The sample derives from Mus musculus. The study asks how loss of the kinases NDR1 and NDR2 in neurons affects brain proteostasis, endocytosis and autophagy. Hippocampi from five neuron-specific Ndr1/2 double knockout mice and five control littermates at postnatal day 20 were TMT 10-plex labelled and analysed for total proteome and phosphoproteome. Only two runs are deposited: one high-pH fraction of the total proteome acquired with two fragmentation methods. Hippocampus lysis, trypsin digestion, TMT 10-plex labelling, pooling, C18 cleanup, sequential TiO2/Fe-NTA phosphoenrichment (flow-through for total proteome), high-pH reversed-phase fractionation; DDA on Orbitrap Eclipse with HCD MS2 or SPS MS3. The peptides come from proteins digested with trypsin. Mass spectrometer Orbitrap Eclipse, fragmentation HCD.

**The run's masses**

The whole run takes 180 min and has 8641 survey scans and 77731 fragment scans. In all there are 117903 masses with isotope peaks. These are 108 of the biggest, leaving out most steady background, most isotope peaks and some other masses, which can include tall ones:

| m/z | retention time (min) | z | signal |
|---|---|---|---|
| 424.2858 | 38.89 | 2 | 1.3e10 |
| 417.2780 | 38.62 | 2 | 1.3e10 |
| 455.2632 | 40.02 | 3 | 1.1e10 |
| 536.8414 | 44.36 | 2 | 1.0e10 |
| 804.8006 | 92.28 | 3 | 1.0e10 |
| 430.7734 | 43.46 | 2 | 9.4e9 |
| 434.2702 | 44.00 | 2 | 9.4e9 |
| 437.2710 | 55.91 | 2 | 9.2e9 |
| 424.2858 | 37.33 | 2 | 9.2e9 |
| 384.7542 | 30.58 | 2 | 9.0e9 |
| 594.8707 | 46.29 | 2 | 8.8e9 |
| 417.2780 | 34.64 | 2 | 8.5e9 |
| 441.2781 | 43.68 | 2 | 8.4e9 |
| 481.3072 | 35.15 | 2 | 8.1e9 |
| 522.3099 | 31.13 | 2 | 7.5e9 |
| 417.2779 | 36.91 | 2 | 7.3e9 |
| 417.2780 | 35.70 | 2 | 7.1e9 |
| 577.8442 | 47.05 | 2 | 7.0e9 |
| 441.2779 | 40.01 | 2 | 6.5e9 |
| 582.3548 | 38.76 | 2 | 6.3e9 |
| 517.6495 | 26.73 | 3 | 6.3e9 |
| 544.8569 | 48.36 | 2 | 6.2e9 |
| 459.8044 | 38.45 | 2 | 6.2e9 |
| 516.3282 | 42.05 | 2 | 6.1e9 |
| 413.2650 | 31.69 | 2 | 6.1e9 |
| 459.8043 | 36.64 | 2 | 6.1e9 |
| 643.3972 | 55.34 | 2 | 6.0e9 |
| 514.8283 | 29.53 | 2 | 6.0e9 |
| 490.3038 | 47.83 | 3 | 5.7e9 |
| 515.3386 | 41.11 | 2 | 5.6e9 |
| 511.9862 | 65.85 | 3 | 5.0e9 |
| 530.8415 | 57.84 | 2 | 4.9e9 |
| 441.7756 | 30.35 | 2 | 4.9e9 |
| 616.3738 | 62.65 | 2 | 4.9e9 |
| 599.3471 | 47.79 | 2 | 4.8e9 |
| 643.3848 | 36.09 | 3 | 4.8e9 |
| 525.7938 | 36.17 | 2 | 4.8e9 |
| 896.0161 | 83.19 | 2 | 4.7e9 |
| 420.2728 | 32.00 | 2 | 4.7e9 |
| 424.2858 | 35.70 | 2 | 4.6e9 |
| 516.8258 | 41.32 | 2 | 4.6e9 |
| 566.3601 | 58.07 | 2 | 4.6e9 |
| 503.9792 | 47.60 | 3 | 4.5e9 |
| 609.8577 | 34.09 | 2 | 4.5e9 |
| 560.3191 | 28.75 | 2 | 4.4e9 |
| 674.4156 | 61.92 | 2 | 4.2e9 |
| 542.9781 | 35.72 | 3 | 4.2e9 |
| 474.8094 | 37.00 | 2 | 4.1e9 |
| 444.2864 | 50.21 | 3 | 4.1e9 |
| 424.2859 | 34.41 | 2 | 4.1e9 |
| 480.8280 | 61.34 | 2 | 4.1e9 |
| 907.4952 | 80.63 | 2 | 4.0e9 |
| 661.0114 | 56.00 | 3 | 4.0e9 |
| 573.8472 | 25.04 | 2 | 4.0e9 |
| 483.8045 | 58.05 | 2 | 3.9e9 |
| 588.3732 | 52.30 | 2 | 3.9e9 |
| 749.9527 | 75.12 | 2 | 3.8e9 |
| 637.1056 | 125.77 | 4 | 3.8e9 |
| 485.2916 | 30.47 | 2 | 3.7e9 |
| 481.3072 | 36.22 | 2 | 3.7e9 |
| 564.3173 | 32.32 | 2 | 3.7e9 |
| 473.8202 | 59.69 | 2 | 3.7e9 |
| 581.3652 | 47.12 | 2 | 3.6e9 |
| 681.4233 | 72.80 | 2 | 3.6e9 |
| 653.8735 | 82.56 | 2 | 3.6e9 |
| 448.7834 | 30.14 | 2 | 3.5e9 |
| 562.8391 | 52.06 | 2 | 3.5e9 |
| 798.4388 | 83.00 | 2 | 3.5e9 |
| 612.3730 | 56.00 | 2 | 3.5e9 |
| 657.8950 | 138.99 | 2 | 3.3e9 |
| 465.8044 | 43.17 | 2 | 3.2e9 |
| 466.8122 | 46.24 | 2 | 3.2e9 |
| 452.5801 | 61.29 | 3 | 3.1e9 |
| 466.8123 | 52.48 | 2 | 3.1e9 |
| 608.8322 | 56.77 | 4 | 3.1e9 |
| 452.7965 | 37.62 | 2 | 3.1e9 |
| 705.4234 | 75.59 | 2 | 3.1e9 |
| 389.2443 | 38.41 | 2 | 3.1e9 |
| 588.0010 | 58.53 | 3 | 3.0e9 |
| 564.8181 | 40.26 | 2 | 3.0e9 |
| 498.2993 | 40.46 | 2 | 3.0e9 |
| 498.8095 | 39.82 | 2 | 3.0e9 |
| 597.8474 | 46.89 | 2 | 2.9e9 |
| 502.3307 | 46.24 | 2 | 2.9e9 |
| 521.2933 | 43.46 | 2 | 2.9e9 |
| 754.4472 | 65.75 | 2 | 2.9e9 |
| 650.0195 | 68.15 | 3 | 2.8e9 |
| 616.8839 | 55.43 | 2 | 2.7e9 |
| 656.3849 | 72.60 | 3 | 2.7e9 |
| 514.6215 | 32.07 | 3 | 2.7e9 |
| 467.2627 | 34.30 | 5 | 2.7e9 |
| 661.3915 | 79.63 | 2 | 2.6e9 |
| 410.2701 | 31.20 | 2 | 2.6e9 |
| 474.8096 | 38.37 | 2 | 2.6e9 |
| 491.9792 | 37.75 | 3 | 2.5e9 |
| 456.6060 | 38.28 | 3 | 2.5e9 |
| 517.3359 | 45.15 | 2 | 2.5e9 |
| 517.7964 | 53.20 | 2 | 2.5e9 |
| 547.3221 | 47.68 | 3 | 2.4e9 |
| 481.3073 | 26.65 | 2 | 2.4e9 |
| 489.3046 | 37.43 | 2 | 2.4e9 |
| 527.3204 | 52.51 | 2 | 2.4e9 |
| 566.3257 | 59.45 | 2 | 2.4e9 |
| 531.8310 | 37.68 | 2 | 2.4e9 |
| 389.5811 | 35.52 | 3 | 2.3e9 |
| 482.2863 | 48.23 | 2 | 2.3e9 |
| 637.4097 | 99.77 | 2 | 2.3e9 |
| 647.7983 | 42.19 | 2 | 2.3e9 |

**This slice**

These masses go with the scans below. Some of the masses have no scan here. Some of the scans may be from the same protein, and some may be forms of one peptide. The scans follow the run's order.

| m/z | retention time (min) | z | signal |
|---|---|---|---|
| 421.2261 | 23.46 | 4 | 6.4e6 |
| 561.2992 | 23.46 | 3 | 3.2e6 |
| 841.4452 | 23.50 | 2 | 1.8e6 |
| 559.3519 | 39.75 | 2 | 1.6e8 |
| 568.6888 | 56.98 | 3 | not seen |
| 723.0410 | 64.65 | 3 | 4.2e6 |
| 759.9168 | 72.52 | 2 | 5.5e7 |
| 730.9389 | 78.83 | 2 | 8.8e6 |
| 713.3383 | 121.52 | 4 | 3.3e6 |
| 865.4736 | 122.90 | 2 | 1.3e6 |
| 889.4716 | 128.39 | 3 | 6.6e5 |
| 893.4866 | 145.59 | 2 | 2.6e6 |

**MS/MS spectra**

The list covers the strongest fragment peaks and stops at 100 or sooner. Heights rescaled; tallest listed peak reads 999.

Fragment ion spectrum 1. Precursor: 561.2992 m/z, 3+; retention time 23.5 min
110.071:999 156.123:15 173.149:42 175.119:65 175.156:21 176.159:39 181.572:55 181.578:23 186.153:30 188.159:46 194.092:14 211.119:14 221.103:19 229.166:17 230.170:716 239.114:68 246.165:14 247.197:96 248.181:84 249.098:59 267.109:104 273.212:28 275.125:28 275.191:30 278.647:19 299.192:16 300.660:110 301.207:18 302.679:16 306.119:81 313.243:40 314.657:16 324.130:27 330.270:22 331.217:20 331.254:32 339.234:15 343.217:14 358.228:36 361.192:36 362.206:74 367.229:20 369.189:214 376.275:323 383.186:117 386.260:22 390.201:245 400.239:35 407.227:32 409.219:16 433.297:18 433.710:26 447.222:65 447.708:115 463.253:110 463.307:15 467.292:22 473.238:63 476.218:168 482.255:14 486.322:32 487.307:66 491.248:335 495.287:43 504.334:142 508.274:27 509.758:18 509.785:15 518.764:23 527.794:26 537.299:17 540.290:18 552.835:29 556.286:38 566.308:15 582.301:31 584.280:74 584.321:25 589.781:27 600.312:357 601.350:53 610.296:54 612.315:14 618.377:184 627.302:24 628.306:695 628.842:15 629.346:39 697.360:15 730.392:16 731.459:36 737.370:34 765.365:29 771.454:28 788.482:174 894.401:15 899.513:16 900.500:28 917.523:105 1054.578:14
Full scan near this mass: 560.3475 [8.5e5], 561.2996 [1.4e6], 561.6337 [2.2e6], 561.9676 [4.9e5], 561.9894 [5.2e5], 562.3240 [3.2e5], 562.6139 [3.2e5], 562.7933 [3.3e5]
Fragment assignments:
- imm. H, 110.071
- int(TH-CO), 211.119
- int(TH-H2O), 221.103
- whole tag, 230.170
- int(TH), 239.114
- int(HE-H2O), 249.098
- int(HE), 267.109
- int(HH), 275.125
- int(HEG-H2O), 306.119
- b3++, 314.657
- int(HEG), 324.130
- a1, 362.206
- y1, 376.275
- b4++, 383.186
- b1, 390.201
- b5++, 447.708
- a2, 463.253
- b2-H2O, 473.238
- b6++, 476.218
- y2-H2O, 486.322
- y2-NH3, 487.307
- b2, 491.248
- y2, 504.334
- y7++, 527.794
- b8++, 589.781
- a3, 600.312
- y3-NH3, 601.350
- b3-H2O, 610.296
- y3, 618.377
- b3, 628.306
- y4, 731.459
- a4, 737.370
- b4, 765.365
- y5-NH3, 771.454
- y5, 788.482
- b5, 894.401
- y6-H2O, 899.513
- y6-NH3, 900.500
- y6, 917.523
- y7, 1054.578
Candidates: {"(tmt)-C(cam)THHEGLNQK(tmt)": "99%"}
Source protein: Aspartate beta-hydroxylase domain-containing protein 2 (Asphd2, Q80VP9)

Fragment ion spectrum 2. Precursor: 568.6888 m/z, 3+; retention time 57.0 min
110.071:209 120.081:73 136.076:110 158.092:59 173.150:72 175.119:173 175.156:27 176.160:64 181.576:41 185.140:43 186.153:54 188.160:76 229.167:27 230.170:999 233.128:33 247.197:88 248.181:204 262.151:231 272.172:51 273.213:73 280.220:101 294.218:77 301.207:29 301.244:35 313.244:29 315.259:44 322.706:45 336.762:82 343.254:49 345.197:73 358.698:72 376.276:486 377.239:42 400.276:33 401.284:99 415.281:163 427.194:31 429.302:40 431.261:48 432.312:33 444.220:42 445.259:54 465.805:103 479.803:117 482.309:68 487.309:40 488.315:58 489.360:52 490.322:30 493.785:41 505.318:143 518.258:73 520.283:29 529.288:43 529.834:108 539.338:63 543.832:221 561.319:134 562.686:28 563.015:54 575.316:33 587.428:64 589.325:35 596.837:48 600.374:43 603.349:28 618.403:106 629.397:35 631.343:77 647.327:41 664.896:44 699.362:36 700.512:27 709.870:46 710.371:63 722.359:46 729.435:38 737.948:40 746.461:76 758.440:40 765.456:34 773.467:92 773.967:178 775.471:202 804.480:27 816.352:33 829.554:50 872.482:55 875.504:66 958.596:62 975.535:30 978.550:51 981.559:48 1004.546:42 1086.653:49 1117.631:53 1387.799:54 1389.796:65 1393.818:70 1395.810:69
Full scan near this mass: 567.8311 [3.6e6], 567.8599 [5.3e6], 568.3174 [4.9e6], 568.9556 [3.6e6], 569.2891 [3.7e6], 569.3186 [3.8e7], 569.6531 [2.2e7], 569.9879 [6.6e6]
Fragment assignments:
- whole tag, 230.170
- b1++, 294.218
- y1, 376.276
- b3++, 415.281
- b4++, 479.803
- y2-H2O, 487.309
- y2, 505.318
- b5++, 543.832
- precursor-H2O+++, 562.686
- precursor-NH3+++, 563.015
- b1, 587.428
- b6++, 600.374
- y3, 618.403
- b7++, 664.896
- b2, 700.512
- y4-NH3, 729.435
- y4, 746.461
- b3, 829.554
- y5, 875.504
- b4, 958.596
- y6, 1004.546
- b5, 1086.653
- y7, 1117.631
Candidates: {"(tmt)-K(tmt)LEEQLEK(tmt)": "99%"}
Source protein: Citron Rho-interacting kinase (Cit, P49025)

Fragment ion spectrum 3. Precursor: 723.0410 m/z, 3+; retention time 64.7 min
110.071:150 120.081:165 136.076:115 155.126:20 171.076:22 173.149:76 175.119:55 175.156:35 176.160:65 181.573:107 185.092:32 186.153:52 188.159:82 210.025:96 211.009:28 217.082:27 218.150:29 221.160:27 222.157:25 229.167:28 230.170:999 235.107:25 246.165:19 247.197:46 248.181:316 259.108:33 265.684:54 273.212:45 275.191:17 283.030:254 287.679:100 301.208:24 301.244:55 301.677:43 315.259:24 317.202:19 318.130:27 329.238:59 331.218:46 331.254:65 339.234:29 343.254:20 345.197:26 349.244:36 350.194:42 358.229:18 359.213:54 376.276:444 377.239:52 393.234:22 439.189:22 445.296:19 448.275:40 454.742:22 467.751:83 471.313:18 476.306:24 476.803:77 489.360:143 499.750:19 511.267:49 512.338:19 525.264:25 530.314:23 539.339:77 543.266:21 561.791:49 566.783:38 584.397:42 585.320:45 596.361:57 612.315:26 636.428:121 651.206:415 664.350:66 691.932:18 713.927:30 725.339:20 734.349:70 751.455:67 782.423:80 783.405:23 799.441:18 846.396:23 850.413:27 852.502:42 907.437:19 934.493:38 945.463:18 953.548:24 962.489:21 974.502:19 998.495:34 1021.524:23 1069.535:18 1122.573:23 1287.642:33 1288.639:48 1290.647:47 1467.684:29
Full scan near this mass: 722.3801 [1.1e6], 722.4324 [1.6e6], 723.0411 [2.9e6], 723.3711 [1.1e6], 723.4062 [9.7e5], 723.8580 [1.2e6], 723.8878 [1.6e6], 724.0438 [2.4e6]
Fragment assignments:
- imm. F, 120.081
- imm. Y, 136.076
- whole tag, 230.170
- b3++, 301.677
- int(TTD), 318.130
- b1, 331.218
- y1, 376.276
- y2, 489.360
- b3-NH3, 585.320
- y3, 636.428
- y4, 751.455
- b6-NH3, 846.396
- y5, 852.502
- y6, 953.548
- b7-CH4SO, 962.489
- b12-CH4SO, 1467.684
Candidates: {"(tmt)-TRDM(ox)GGYSTTTDFIK(tmt)": "99%"}
Source protein: Isocitrate dehydrogenase [NAD] subunit, mitochondrial (Idh3b, Q91VA7)
Probably co-isolated: (tmt)-FTADDQYK(tmt) (2+, m/z 723.39): y2 539.339, b4 664.350, y4 782.423, b6 907.437, y7 1069.535

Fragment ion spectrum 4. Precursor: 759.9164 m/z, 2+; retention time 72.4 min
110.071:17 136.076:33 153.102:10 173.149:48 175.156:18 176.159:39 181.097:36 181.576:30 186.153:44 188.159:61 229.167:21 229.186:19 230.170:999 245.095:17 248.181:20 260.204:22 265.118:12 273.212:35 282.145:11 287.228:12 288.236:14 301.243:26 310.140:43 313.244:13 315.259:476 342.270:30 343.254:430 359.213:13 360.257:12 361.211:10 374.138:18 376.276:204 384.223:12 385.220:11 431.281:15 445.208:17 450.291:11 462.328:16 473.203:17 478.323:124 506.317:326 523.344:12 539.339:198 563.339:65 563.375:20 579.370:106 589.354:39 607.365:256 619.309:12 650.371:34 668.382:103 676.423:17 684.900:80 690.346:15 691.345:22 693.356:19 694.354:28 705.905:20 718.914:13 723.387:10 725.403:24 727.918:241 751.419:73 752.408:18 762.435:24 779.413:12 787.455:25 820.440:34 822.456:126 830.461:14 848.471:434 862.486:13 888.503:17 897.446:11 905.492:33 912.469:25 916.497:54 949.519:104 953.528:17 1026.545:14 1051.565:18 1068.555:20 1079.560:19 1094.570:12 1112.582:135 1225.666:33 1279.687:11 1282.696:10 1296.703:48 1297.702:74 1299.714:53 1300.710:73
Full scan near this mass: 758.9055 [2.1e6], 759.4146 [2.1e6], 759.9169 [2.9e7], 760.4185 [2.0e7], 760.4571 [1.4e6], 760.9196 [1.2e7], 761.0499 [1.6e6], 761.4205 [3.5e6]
Fragment assignments:
- imm. Y, 136.076
- whole tag, 230.170
- a1, 315.259
- b1, 343.254
- int(PM(ox)E), 374.138
- y1, 376.276
- a2, 478.323
- b2, 506.317
- y2, 539.339
- a3, 579.370
- b3-H2O, 589.354
- b3, 607.365
- y3-H2O, 650.371
- y3, 668.382
- precursor-CH4SO++, 727.918
- y4-CH4SO, 751.419
- b5-CH4SO, 787.455
- y5-CH4SO, 848.471
- y5, 912.469
- b6-CH4SO, 916.497
- y6-CH4SO, 949.519
- b7-CH4SO, 1079.560
- y7-CH4SO, 1112.582
Candidates: {"(tmt)-IYTPM(ox)EYK(tmt)": "99%"}
Source protein: Isocitrate dehydrogenase [NAD] subunit, mitochondrial (Idh3b, Q91VA7)

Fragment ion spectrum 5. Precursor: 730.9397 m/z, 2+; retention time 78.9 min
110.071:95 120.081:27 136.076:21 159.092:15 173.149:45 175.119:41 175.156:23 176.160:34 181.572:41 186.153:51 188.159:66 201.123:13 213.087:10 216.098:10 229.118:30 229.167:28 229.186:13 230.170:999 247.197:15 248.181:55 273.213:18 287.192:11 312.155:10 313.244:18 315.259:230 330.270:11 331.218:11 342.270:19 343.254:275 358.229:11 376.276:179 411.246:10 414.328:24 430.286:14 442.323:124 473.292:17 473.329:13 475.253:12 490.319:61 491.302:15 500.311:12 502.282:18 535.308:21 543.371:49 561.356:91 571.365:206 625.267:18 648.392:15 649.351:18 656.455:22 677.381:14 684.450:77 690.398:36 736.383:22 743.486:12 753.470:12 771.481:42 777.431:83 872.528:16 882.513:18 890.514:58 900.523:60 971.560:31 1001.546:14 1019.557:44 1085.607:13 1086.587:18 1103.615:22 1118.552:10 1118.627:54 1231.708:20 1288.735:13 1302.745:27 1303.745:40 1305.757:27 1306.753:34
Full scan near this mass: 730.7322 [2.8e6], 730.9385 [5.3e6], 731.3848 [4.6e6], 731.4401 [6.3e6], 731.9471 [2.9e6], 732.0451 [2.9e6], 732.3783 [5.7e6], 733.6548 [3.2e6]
Fragment assignments:
- int(LS), 201.123
- int(VE), 229.118
- whole tag, 230.170
- a1, 315.259
- b1, 343.254
- y1, 376.276
- a2, 414.328
- b2, 442.323
- y2-NH3, 473.292
- y2, 490.319
- a3, 543.371
- y3, 561.356
- b3, 571.365
- a4, 656.455
- b4, 684.450
- y4, 690.398
- a5, 743.486
- b5-H2O, 753.470
- b5, 771.481
- y5, 777.431
- a6, 872.528
- b6-H2O, 882.513
- y6, 890.514
- b6, 900.523
- b7, 971.560
- y7-H2O, 1001.546
- y7, 1019.557
- b8, 1085.607
- y8, 1118.627
Candidates: {"(tmt)-IVELSEANK(tmt)": "99%"}
Source protein: Citron Rho-interacting kinase (Cit, P49025)

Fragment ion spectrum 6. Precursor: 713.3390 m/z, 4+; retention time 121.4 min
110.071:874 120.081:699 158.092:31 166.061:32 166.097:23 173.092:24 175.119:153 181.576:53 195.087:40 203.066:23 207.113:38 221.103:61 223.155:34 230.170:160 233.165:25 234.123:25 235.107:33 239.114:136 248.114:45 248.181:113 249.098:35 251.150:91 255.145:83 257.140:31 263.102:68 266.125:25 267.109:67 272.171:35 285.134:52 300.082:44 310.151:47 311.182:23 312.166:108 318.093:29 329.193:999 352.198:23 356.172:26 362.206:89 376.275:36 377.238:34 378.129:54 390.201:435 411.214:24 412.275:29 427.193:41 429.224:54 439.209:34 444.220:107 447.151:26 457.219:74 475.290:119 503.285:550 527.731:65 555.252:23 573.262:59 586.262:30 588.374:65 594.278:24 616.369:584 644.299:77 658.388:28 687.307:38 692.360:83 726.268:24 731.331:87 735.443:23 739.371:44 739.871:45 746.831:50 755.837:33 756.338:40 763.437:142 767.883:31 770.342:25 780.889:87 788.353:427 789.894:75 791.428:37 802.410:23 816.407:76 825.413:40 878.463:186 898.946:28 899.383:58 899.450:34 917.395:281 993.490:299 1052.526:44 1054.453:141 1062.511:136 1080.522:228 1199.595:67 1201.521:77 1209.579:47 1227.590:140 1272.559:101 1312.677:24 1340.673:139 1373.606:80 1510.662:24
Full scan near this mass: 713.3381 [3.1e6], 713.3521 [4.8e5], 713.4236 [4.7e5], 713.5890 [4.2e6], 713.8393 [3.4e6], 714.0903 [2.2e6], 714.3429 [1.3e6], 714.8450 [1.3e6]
Fragment assignments:
- imm. H, 110.071
- imm. F, 120.081
- y1-NH3, 158.092
- int(TA), 173.092
- y1, 175.119
- int(DS), 203.066
- int(SF-CO), 207.113
- int(HT-H2O), 221.103
- int(LH-CO), 223.155
- whole tag, 230.170
- int(SF), 235.107
- int(HT), 239.114
- int(HE-H2O), 249.098
- int(LH), 251.150
- y2-NH3, 255.145
- int(FH-CO), 257.140
- int(FD), 263.102
- int(HE), 267.109
- y2, 272.171
- int(FH), 285.134
- int(DDS-H2O), 300.082
- int(HTA), 310.151
- y3-H2O, 311.182
- y3-NH3, 312.166
- int(DDS), 318.093
- y3, 329.193
- int(LHT), 352.198
- int(AFH), 356.172
- a1, 362.206
- int(FDD), 378.129
- b1, 390.201
- y4-NH3, 427.193
- y4, 444.220
- int(HTAF), 457.219
- a2, 475.290
- b2, 503.285
- y10++, 527.731
- y5-H2O, 555.252
- y5, 573.262
- a3, 588.374
- b3, 616.369
- y6, 644.299
- y13++, 687.307
- y7, 731.331
- a4, 735.443
- b10++, 739.371
- b10++ iso1, 739.871
- y14-H2O++, 746.831
- y14++, 755.837
- y14++ iso1, 756.338
- b4, 763.437
- y8-H2O, 770.342
- b11-H2O++, 780.889
- y8, 788.353
- b11++, 789.894
- b12-H2O++, 816.407
- b12++, 825.413
- b5, 878.463
- b13++, 898.946
- y9-H2O, 899.383
- b13++ iso1, 899.450
- y9, 917.395
- b6, 993.490
- a7, 1052.526
- y10, 1054.453
- b7-H2O, 1062.511
- b7, 1080.522
- a8, 1199.595
- y11, 1201.521
- b8-H2O, 1209.579
- b8, 1227.590
- y12, 1272.559
- a9, 1312.677
- b9, 1340.673
- y13, 1373.606
- y14, 1510.662
Candidates: {"(tmt)-C(cam)LLFDDSFLHTAFHEGSAEDGPR": "99%"}
Source protein: Aspartate beta-hydroxylase domain-containing protein 2 (Asphd2, Q80VP9)

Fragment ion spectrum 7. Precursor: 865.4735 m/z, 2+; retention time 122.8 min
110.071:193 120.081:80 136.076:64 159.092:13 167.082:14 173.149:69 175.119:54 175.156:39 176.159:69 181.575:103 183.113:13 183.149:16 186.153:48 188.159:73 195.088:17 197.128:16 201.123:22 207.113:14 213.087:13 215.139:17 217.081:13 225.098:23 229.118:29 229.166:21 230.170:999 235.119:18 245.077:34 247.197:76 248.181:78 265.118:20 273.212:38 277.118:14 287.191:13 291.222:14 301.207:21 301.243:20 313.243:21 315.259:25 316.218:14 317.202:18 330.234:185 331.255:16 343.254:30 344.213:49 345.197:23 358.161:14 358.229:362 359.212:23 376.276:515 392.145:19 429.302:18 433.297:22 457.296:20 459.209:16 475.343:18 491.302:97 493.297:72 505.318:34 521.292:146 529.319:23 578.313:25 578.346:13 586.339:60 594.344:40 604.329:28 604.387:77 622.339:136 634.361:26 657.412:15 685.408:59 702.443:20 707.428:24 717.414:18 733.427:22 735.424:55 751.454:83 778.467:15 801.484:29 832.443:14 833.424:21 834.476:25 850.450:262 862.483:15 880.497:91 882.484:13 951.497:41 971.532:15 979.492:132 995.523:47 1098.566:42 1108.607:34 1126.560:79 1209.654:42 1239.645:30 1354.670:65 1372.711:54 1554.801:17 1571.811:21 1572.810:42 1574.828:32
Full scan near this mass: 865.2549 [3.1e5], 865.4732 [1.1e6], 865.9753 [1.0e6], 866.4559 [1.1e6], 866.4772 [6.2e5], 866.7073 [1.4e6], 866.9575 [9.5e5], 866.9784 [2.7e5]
Fragment assignments:
- imm. F, 120.081
- imm. Y, 136.076
- int(TL-H2O), 197.128
- int(LD-CO), 201.123
- int(TL), 215.139
- int(DE-CO), 217.081
- int(LD), 229.118
- whole tag, 230.170
- int(DE), 245.077
- int(YT), 265.118
- int(EF), 277.118
- a1, 330.234
- int(LDE), 358.161
- b1, 358.229
- y1, 376.276
- int(DEF), 392.145
- int(TLDE), 459.209
- y2, 491.302
- a2, 493.297
- b2, 521.292
- a3, 594.344
- b3-H2O, 604.329
- y3, 604.387
- b3, 622.339
- a4, 707.428
- b4-H2O, 717.414
- b4, 735.424
- y4, 751.454
- b5-H2O, 832.443
- b5-NH3, 833.424
- b5, 850.450
- y5-H2O, 862.483
- y5, 880.497
- a6, 951.497
- b6, 979.492
- y6, 995.523
- a7, 1098.566
- y7, 1108.607
- b7, 1126.560
- y8, 1209.654
- b8, 1239.645
- b9, 1354.670
- y9, 1372.711
Candidates: {"(tmt)-QYTLDEFLDK(tmt)": "99%"}
Source protein: Citron Rho-interacting kinase (Cit, P49025)

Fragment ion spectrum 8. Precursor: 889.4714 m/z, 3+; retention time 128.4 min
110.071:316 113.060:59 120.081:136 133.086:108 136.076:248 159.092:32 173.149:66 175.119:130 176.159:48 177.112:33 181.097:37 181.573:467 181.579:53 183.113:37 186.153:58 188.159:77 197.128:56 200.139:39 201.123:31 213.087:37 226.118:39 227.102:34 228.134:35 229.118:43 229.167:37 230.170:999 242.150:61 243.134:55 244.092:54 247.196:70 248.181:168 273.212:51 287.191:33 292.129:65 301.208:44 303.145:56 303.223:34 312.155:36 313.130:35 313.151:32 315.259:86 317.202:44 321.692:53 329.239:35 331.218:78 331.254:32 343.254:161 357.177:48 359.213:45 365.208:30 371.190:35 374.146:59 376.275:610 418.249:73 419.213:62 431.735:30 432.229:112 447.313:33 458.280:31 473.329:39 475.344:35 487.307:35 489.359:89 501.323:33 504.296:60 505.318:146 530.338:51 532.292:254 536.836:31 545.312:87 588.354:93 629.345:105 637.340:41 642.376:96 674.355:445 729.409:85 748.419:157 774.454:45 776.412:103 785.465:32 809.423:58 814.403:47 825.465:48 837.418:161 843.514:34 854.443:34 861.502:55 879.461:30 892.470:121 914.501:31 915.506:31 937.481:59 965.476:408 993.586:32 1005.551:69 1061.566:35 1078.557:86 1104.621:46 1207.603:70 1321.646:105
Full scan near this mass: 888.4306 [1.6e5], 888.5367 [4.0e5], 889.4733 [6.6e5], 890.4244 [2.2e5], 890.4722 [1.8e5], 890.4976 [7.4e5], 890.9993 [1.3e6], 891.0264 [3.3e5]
Fragment assignments:
- imm. H, 110.071
- imm. Y, 136.076
- whole tag, 230.170
- b1, 317.202
- y3++, 321.692
- int(LEN), 357.177
- y4++, 365.208
- int(QLE), 371.190
- y1, 376.275
- b2, 432.229
- y2-H2O, 487.307
- y2, 505.318
- b3, 545.312
- y3, 642.376
- b4, 674.355
- y4, 729.409
- a5, 809.423
- b5, 837.418
- y5, 892.470
- y13++, 915.506
- a6, 937.481
- b6, 965.476
- y6, 1005.551
- b7, 1078.557
- y7, 1104.621
- b8, 1207.603
- b9, 1321.646
Candidates: {"(tmt)-SDLEYQLENIQVLYSHEK(tmt)": "99%"}
Source protein: Citron Rho-interacting kinase (Cit, P49025)

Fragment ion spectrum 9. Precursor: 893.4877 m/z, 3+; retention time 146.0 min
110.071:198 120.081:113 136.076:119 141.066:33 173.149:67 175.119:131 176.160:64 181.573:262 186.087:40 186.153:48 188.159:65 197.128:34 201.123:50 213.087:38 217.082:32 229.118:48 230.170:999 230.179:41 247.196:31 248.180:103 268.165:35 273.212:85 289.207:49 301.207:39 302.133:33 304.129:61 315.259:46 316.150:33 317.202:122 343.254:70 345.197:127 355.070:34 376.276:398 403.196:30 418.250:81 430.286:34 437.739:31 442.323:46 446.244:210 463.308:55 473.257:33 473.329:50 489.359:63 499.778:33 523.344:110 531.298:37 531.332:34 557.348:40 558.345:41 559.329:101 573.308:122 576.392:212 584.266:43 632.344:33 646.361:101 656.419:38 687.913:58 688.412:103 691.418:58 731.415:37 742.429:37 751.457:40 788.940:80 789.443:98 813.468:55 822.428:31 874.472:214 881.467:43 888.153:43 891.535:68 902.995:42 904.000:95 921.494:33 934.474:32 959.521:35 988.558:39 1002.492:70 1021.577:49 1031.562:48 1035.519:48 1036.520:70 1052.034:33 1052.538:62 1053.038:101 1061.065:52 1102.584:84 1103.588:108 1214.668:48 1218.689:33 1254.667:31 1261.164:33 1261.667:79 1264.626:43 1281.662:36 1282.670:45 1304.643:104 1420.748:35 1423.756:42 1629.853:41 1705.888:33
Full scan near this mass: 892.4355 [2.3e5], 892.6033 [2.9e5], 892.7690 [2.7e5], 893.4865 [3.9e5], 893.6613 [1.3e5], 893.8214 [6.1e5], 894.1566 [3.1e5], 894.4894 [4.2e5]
Fragment assignments:
- whole tag, 230.170
- a1, 289.207
- int(SDV), 302.133
- int(SLD), 316.150
- b1, 317.202
- y1, 376.276
- a2, 418.250
- b2, 446.244
- y2, 489.359
- a3, 531.332
- b3, 559.329
- y3, 576.392
- b4, 646.361
- y10++, 687.913
- y4, 691.418
- y12++, 788.940
- y12++ iso1, 789.443
- b6, 874.472
- y6, 891.535
- y14++, 902.995
- b17++, 1052.034
- b17++ iso1, 1052.538
- b17++ iso2, 1053.038
- b8, 1102.584
- b8 iso1, 1103.588
- b10, 1304.643
Candidates: {"(tmt)-SELSLDLDSDVVRETVDSLK(tmt)": "99%"}
Source protein: Myelin transcription factor 1-like protein (Myt1l, P97500)

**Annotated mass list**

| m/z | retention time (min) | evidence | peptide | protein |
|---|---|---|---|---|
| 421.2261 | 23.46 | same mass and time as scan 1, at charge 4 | (tmt)-C(cam)THHEGLNQK(tmt) | Asphd2 |
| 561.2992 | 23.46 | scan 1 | (tmt)-C(cam)THHEGLNQK(tmt) | Asphd2 |
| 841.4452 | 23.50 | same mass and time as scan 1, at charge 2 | (tmt)-C(cam)THHEGLNQK(tmt) | Asphd2 |
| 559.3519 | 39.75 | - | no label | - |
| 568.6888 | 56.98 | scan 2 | (tmt)-K(tmt)LEEQLEK(tmt) | Cit |
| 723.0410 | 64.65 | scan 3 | (tmt)-TRDM(ox)GGYSTTTDFIK(tmt) | Idh3b |
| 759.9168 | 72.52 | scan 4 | (tmt)-IYTPM(ox)EYK(tmt) | Idh3b |
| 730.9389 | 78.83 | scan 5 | (tmt)-IVELSEANK(tmt) | Cit |
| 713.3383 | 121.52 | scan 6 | (tmt)-C(cam)LLFDDSFLHTAFHEGSAEDGPR | Asphd2 |
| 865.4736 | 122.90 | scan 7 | (tmt)-QYTLDEFLDK(tmt) | Cit |
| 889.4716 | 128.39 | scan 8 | (tmt)-SDLEYQLENIQVLYSHEK(tmt) | Cit |
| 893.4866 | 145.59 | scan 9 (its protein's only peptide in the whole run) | (tmt)-SELSLDLDSDVVRETVDSLK(tmt) | Myt1l (rests on one peptide) |

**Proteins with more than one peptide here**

- Scans 1 and 6: 2 peptides of Aspartate beta-hydroxylase domain-containing protein 2 (Asphd2, Q80VP9). These scans cover residues 90-99 and 293-315 of its 343 residues.
- Scans 2, 5, 7 and 8: 4 peptides of Citron Rho-interacting kinase (Cit, P49025). These scans cover residues 822-830, 873-880, 1233-1250 and 1784-1793 of its 2055 residues.
- Scans 3 and 4: 2 peptides of Isocitrate dehydrogenase [NAD] subunit, mitochondrial (Idh3b, Q91VA7). These scans cover residues 114-121 and 359-373 of its 384 residues.